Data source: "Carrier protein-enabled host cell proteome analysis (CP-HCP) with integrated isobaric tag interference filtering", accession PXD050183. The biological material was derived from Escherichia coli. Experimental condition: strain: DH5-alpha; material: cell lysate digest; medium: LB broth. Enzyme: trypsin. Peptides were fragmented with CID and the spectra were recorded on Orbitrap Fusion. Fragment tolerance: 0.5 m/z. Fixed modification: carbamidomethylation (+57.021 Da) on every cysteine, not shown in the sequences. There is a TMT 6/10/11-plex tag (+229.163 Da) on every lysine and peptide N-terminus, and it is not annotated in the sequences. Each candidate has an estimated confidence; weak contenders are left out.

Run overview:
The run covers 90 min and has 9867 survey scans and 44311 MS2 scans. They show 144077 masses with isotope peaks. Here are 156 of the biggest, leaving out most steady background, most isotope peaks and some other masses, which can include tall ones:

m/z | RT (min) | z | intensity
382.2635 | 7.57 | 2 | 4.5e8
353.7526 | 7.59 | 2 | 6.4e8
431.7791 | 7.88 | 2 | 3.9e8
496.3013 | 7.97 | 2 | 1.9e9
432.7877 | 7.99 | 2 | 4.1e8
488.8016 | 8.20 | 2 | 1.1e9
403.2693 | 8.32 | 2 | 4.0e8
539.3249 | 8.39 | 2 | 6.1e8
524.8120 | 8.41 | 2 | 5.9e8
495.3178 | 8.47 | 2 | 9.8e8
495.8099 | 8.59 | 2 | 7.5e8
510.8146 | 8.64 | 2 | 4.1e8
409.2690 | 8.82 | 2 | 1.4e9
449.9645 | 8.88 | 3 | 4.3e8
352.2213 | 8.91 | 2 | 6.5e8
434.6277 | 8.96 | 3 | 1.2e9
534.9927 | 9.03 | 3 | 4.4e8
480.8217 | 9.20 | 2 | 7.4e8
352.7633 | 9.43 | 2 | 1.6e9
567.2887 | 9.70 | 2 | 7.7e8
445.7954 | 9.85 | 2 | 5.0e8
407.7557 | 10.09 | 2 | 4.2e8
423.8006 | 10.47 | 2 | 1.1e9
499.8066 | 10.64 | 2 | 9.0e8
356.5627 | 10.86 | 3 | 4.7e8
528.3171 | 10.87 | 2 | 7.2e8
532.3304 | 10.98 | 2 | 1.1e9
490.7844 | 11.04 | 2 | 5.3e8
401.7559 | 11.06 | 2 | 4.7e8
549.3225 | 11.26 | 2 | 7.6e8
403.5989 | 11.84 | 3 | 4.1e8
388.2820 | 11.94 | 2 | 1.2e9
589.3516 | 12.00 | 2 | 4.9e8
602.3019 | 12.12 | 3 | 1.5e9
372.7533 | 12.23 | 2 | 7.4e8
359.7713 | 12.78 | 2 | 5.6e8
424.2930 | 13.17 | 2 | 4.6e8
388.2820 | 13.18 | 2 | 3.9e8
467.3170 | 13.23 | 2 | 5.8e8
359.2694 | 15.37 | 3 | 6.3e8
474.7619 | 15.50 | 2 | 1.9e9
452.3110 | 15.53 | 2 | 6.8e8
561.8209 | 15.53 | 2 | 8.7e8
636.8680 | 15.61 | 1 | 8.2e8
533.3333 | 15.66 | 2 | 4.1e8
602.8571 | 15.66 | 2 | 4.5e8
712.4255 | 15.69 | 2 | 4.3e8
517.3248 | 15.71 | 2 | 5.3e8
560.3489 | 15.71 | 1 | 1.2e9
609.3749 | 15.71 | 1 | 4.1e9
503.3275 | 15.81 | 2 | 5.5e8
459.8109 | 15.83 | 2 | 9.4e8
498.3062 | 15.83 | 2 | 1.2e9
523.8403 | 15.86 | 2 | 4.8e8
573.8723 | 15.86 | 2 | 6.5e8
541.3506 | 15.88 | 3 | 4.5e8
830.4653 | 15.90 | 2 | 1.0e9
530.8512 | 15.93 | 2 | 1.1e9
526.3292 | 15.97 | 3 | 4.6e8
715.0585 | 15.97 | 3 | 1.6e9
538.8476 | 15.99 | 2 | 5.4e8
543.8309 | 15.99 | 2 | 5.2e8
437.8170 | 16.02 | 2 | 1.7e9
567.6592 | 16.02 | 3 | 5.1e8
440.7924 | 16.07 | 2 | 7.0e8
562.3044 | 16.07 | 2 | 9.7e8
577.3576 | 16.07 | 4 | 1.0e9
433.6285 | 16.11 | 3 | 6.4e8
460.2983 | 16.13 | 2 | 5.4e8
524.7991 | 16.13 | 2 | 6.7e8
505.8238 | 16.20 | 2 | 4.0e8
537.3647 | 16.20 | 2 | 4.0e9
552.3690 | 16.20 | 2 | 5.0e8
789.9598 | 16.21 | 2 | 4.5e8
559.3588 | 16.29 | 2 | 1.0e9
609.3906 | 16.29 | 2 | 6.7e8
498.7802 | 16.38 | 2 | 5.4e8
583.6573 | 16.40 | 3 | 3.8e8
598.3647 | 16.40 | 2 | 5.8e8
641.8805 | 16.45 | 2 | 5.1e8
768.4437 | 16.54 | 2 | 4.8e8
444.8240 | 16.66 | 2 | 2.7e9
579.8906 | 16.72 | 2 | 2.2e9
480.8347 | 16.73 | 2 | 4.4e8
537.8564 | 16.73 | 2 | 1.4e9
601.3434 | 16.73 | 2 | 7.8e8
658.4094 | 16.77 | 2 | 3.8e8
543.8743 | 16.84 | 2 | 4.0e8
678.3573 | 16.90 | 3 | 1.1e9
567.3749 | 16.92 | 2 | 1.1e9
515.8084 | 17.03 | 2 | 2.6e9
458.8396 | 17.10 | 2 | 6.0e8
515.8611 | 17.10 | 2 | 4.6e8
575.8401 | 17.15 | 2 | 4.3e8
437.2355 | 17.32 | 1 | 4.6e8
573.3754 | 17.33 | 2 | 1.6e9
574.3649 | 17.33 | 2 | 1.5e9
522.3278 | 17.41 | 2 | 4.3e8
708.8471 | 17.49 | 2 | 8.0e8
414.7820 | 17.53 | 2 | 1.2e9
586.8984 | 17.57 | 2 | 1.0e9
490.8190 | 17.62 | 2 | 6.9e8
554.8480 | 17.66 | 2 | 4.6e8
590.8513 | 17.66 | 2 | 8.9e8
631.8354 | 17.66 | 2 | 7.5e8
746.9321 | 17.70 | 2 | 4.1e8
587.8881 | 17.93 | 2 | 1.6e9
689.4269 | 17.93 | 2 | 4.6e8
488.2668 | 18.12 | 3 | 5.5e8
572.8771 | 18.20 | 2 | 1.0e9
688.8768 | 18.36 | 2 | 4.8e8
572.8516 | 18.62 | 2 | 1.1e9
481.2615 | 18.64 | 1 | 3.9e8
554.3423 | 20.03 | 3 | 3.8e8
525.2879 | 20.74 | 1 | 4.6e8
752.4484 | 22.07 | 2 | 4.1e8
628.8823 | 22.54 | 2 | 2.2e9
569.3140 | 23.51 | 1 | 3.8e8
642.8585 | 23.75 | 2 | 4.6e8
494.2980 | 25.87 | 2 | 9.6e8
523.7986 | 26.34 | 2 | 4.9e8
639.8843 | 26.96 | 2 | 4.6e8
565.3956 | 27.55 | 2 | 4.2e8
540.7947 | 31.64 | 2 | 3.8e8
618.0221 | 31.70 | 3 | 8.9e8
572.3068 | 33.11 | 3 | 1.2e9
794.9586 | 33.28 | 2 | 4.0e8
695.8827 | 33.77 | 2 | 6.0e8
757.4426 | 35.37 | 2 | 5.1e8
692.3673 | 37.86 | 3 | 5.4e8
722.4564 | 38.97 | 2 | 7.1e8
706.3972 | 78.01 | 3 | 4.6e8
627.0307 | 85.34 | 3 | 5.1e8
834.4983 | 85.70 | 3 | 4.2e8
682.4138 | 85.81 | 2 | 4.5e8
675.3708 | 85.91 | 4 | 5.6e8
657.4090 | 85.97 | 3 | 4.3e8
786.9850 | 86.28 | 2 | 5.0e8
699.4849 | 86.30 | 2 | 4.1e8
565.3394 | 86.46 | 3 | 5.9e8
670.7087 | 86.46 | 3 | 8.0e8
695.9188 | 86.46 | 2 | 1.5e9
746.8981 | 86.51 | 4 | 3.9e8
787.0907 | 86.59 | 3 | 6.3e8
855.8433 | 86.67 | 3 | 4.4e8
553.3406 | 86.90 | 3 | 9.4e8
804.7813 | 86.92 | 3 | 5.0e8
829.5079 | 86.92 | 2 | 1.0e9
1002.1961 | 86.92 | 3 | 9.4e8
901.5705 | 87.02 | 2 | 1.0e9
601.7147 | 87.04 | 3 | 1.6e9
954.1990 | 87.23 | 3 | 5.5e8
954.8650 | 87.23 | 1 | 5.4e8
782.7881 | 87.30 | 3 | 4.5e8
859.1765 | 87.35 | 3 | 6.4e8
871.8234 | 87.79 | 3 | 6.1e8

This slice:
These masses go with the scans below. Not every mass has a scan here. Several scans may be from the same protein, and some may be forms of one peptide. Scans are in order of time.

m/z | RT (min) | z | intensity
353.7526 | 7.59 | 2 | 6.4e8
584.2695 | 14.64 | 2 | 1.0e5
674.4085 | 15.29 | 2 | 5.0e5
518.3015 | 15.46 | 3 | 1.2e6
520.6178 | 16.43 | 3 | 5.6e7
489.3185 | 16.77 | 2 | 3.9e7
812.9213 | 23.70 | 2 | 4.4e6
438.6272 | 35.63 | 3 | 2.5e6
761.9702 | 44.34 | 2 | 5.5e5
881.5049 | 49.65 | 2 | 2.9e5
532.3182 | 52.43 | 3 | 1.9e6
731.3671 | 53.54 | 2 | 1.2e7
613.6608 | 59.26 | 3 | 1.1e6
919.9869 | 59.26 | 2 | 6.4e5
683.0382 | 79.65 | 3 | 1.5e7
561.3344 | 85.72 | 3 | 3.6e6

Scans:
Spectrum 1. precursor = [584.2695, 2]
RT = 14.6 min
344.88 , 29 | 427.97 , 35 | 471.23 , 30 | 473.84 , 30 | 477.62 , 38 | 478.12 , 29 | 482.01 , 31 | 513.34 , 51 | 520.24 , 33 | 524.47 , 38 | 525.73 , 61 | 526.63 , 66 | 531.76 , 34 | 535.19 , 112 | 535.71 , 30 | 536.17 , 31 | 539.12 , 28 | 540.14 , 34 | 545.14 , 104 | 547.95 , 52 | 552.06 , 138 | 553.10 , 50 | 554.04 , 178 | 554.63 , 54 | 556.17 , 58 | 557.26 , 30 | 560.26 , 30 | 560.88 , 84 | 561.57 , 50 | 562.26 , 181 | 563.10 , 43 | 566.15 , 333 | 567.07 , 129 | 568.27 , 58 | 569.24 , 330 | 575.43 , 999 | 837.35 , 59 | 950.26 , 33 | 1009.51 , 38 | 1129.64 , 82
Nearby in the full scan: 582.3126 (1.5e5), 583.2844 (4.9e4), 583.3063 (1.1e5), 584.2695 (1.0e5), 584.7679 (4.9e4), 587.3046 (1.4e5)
Top hit: no peptide assigned

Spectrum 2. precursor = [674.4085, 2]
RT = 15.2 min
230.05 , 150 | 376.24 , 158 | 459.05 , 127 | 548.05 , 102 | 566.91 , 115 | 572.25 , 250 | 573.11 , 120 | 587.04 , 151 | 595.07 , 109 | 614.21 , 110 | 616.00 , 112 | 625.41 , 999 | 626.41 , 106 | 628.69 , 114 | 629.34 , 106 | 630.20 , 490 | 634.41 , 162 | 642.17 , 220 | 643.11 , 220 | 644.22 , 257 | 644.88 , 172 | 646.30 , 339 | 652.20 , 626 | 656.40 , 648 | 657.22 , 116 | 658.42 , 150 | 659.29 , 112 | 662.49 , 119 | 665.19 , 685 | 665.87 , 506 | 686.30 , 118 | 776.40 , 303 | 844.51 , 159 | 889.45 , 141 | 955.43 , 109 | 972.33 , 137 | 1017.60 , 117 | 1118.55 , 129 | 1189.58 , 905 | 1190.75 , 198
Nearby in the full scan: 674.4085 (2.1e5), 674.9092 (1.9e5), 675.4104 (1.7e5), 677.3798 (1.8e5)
Top hit: TQINASQK (confidence 0.99)
Fragment matches:
* 665.19 = precursor-H2O++
* 776.40 = y5
* 572.25 = b3
* 844.51 = b6
* 376.24 = y1
* 889.45 = y6
* 972.33 = b7
* 573.11 = b3 isotope
* 686.30 = b4
* 1017.60 = y7
* 955.43 = b7-NH3

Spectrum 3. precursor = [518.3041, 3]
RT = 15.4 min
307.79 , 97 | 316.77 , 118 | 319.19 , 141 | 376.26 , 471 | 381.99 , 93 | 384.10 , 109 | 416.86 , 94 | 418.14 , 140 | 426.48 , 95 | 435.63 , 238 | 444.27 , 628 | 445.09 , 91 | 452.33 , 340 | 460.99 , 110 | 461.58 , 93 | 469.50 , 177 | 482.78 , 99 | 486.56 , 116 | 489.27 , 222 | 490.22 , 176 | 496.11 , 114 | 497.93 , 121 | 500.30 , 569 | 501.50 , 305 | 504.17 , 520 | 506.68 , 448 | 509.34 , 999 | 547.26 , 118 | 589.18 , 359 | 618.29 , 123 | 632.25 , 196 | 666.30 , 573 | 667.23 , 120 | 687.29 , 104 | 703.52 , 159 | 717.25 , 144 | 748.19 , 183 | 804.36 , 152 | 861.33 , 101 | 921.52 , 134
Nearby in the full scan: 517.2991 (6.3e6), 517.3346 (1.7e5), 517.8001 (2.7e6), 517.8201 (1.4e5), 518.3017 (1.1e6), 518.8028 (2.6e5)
Top hit: HADIPSAQQK (confidence 0.99)
Fragment matches:
* 444.27 = y6++
* 666.30 = b4
* 504.17 = y2
* 376.26 = y1
* 589.18 = b9++
* 452.33 = b7-H2O++
* 632.25 = y3
* 703.52 = y4
* 921.52 = b7
* 667.23 = b4 isotope
* 316.77 = y3++
* 416.86 = b6-H2O++
* 461.58 = b7++

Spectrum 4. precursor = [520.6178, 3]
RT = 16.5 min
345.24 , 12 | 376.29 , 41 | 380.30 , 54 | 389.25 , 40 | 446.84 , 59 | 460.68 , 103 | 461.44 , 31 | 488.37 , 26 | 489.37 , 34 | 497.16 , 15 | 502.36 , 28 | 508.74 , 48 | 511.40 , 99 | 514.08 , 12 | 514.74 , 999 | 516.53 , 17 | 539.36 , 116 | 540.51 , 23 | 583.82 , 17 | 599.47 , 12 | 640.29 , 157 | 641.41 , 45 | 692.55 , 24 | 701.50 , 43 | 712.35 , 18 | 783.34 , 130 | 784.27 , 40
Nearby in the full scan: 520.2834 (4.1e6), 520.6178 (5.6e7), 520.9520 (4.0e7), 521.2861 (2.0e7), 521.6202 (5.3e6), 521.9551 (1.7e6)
Top hit: DYFGAHTYK (confidence 0.99)
Fragment matches:
* 514.74 = precursor-H2O+++
* 640.29 = y3
* 783.34 = b5
* 539.36 = y2
* 460.68 = b6++
* 511.40 = b7++
* 380.30 = y4-H2O++
* 641.41 = y3 isotope
* 376.29 = y1
* 784.27 = b5 isotope
* 389.25 = y4++
* 502.36 = b7-H2O++
* 540.51 = y2 isotope
* 712.35 = b4
* 345.24 = b1

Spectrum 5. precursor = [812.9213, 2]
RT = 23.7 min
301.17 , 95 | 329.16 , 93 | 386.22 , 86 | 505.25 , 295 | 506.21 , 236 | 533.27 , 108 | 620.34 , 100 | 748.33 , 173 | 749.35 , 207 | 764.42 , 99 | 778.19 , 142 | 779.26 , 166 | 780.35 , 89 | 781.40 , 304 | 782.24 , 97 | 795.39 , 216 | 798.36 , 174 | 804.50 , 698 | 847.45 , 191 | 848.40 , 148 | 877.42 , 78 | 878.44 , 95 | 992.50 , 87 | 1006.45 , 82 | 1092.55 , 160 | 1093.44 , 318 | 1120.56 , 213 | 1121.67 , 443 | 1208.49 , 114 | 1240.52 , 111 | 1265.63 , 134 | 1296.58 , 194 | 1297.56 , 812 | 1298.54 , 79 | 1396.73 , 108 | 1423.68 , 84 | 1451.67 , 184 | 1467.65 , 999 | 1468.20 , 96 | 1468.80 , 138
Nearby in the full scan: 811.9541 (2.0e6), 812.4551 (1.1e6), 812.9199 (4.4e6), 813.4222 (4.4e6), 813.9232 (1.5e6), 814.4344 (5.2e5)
Top hit: VGFSQVGSESGWR (confidence 0.99)
Fragment matches:
* 505.25 = y4
* 1120.56 = b9
* 1296.58 = y12
* 847.45 = b6
* 748.33 = b5
* 1092.55 = y10
* 778.19 = y7
* 533.27 = b3
* 620.34 = b4
* 301.17 = a1
* 329.16 = b1
* 386.22 = b2
* 877.42 = y8

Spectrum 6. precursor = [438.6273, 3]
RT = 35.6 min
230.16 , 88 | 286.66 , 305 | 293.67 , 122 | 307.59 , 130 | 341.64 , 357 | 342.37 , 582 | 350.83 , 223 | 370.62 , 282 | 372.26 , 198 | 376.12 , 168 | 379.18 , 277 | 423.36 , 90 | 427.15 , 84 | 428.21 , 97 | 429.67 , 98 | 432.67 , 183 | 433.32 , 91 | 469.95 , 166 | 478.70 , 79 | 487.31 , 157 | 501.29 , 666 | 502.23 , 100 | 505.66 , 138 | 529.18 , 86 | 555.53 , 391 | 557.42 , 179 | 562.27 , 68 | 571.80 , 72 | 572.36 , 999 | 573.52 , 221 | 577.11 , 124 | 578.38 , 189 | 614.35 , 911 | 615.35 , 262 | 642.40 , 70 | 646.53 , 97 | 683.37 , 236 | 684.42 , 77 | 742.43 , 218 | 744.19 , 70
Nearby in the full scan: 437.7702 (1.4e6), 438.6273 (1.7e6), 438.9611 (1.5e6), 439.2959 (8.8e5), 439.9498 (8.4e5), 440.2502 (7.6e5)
Top hit: unassigned

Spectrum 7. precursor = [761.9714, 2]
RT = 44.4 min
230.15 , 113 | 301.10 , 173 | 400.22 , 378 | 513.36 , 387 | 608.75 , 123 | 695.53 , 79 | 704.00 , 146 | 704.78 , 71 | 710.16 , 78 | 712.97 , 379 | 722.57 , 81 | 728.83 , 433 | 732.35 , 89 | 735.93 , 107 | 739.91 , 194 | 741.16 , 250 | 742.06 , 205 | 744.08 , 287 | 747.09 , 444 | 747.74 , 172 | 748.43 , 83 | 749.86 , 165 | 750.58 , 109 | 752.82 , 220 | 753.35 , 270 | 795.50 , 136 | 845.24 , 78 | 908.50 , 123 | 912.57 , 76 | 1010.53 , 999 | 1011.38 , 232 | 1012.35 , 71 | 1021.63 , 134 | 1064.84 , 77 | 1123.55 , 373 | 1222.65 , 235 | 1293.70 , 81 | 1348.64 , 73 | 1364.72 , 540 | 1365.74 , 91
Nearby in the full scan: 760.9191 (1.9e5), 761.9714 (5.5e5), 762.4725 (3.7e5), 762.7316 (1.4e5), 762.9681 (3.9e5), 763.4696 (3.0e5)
Top hit: AVLPANLIQAQR (confidence 0.99)
Fragment matches:
* 1010.53 = y9
* 513.36 = b3
* 400.22 = b2
* 1123.55 = y10
* 1222.65 = y11
* 1011.38 = y9 isotope
* 752.82 = precursor-H2O++
* 301.10 = b1
* 795.50 = b6
* 1021.63 = b8
* 908.50 = b7
* 1348.64 = b11

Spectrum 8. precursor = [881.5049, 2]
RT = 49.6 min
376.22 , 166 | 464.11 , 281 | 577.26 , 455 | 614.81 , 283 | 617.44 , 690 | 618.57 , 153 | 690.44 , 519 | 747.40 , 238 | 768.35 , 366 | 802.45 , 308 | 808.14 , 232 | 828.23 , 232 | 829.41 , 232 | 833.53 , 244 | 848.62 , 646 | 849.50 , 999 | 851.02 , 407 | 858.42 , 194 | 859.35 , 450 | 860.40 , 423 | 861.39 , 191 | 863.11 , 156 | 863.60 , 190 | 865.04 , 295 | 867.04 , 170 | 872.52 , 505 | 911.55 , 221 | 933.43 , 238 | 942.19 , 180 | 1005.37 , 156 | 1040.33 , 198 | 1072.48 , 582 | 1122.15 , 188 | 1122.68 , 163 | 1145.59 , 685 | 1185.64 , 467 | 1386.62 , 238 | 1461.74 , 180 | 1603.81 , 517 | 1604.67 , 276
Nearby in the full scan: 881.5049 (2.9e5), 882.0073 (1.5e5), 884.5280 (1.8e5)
Top hit: AYILGEGPDGIAK (confidence 0.90)
Fragment matches:
* 617.44 = y4
* 1145.59 = b9
* 1072.48 = y9
* 690.44 = b4
* 872.52 = precursor-H2O++
* 1185.64 = y10
* 577.26 = b3
* 464.11 = b2
* 747.40 = b5
* 1386.62 = b12
* 933.43 = b7
* 829.41 = y6
* 858.42 = b6-H2O
* 1461.74 = y12
* 376.22 = y1
* 618.57 = y4 isotope

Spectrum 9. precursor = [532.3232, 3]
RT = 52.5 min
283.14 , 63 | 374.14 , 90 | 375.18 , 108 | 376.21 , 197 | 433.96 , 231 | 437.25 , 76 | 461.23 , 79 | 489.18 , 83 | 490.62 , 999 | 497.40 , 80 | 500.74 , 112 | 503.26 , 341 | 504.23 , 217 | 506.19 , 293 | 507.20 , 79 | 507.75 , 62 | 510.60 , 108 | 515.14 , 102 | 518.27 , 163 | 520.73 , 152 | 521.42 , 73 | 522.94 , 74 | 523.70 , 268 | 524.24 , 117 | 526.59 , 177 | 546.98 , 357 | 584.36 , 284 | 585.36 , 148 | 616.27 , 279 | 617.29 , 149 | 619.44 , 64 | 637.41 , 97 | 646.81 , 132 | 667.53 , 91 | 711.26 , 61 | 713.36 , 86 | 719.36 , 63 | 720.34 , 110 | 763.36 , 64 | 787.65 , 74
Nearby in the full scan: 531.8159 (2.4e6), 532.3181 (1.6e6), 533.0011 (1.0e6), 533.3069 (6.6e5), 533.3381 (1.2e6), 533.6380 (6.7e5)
Top hit: AAVLPANLIQ(+0.98)AQR (confidence 0.50); or AAVLPANLIQAQ(+0.98)R (confidence 0.25)
Fragment matches under the best match:
* 490.62 = b8++
* 546.98 = b9++
* 503.26 = y4
* 506.19 = y9++
* 584.36 = b4
* 616.27 = y5
* 433.96 = b7++
* 526.59 = precursor-H2O+++
* 617.29 = y5 isotope
* 646.81 = b11++
* 374.14 = y3

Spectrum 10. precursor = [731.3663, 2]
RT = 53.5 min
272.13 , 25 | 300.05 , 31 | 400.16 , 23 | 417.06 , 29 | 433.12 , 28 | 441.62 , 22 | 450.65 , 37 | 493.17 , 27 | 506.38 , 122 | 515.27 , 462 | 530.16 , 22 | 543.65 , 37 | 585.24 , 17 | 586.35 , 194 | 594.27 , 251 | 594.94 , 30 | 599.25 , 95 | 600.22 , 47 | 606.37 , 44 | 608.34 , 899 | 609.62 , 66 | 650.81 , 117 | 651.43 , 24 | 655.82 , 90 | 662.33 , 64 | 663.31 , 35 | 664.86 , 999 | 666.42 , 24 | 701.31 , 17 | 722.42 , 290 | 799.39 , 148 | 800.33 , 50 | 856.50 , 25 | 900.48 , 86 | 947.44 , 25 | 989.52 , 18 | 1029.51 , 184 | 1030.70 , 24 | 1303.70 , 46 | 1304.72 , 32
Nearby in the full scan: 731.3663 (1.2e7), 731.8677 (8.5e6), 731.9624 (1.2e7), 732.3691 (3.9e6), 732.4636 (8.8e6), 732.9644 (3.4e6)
Top hit: EGVFHTEWLD (confidence 0.99)
Fragment matches:
* 664.86 = b9++
* 608.34 = b8++
* 515.27 = b3
* 722.42 = precursor-H2O++
* 1029.51 = b7
* 799.39 = b5
* 506.38 = b7-H2O++
* 599.25 = b8-H2O++
* 655.82 = b9-H2O++
* 900.48 = b6
* 662.33 = b4
* 433.12 = y3
* 947.44 = y7
* 1030.70 = b7 isotope

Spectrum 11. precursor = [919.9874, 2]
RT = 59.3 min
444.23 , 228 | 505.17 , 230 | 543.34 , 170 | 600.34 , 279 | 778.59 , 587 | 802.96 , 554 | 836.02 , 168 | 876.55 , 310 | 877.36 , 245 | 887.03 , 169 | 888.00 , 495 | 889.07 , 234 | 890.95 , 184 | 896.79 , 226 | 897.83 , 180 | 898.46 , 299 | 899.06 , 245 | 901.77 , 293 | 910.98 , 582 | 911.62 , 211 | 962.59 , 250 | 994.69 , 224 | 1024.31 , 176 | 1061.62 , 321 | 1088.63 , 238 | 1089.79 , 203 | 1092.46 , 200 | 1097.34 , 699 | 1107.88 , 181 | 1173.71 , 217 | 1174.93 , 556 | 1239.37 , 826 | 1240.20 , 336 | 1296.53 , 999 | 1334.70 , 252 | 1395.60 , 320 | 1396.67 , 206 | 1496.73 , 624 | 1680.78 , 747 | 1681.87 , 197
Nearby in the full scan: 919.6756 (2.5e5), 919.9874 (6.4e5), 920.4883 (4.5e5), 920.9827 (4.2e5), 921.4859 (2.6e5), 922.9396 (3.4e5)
Against scan 5, this peptide measures about 214.13 Da heavier. Recurring here: scan 5's y4, y8, y10 and y12. Moved by the same mass: that scan's b1 to 543.34 (b3 here), b2 to 600.34 (b4 here), b5 to 962.59 (b7 here), b6 to 1061.62 (b8 here), b9 to 1334.70 (b11 here).
Top hit: LTVGFSQVGSESGWR (confidence 0.99)
Fragment matches:
* 1296.53 = y12
* 1239.37 = y11
* 1496.73 = y14
* 910.98 = precursor-H2O++
* 1240.20 = y11 isotope
* 1061.62 = b8
* 1395.60 = y13
* 600.34 = b4
* 1334.70 = b11
* 962.59 = b7
* 877.36 = y8
* 505.17 = y4
* 444.23 = b2
* 1396.67 = y13 isotope
* 1092.46 = y10
* 543.34 = b3

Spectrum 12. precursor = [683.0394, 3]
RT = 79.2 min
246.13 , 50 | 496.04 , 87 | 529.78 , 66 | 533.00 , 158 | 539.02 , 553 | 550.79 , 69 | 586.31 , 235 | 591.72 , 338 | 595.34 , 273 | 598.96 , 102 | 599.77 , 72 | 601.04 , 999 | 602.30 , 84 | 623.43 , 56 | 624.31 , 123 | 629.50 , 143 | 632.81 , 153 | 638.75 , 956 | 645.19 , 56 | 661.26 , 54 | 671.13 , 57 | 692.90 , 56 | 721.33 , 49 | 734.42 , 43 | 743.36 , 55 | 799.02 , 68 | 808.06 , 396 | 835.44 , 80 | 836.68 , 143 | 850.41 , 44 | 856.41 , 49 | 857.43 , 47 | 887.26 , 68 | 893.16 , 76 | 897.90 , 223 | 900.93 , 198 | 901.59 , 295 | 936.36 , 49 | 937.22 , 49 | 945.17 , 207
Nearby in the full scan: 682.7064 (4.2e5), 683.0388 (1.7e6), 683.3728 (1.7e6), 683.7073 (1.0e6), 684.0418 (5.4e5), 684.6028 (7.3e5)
Top hit: IDKEGVFHTEWLD (confidence 0.90)
Fragment matches:
* 601.04 = b11+++
* 638.75 = b12+++
* 539.02 = b10+++
* 808.06 = b10++
* 900.93 = b11++
* 624.31 = b7++
* 496.04 = b9+++
* 550.79 = b6++
* 799.02 = b10-H2O++
* 692.90 = b8++
* 645.19 = y5-H2O
* 743.36 = b9++
* 734.42 = b9-H2O++

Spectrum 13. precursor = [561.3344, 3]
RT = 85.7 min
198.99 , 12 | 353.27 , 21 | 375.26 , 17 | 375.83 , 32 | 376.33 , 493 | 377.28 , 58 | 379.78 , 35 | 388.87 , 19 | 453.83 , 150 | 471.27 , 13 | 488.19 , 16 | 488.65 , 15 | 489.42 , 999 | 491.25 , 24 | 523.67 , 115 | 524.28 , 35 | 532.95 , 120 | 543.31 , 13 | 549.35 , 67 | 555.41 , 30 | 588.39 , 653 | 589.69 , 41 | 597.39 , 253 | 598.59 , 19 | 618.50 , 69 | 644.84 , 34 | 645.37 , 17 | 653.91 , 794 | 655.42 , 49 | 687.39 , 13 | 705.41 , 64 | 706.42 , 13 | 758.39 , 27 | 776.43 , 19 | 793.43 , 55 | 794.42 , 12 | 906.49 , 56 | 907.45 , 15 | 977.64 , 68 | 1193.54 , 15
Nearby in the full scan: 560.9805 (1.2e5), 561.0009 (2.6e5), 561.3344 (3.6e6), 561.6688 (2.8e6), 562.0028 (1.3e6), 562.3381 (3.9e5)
Top hit: EIASYLASELK (confidence 0.98)
Fragment matches:
* 489.42 = y2
* 653.91 = b10++
* 588.39 = b9-H2O++
* 376.33 = y1
* 453.83 = b6++
* 532.95 = b8++
* 523.67 = b8-H2O++
* 618.50 = y3
* 977.64 = b7
* 705.41 = y4
* 377.28 = y1 isotope
* 906.49 = b6
* 793.43 = b5
* 379.78 = y5-H2O++
* 644.84 = b10-H2O++
* 555.41 = precursor-H2O+++
* 758.39 = y5-H2O
* 353.27 = y4++
* 907.45 = b6 isotope
* 706.42 = y4 isotope
* 543.31 = b3
* 794.42 = b5 isotope

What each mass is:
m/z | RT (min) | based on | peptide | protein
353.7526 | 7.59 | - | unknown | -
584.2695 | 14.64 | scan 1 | unknown | -
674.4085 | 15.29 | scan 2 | TQINASQK | araB
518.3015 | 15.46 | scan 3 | HADIPSAQQK | araB
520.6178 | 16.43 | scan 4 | DYFGAHTYK | gnd
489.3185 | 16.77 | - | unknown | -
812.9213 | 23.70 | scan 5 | VGFSQVGSESGWR | ytfQ
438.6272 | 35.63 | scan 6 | unknown | -
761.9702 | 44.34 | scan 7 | AVLPANLIQAQR | gnd
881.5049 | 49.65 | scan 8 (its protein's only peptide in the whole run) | AYILGEGPDGIAK | ynfF (rests on one peptide)
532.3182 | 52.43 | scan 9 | AAVLPANLIQ(+0.98)AQR (only a guess) | gnd, if the peptide is right
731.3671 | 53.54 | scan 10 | EGVFHTEWLD | gnd
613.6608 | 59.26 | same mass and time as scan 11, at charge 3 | LTVGFSQVGSESGWR | ytfQ
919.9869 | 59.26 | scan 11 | LTVGFSQVGSESGWR | ytfQ
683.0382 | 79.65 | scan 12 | IDKEGVFHTEWLD | gnd
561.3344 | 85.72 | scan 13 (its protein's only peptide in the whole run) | EIASYLASELK | hemG (rests on one peptide)

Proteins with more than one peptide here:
- Scans 2 and 3: 2 peptides of Ribulokinase (araB, P08204). These scans cover residues 365-372 and 504-513 of its 566 residues.
- Scans 4, 7, 10 and 12: 4 peptides of 6-phosphogluconate dehydrogenase, decarboxylating (gnd, P00350). These scans cover residues 434-454 and 456-468 of its 468 residues. Scan 9 may belong here too.
- Scans 5 and 11: 2 peptides of Galactofuranose-binding protein YtfQ (ytfQ, P39325). These scans cover residues 24-38 of its 318 residues.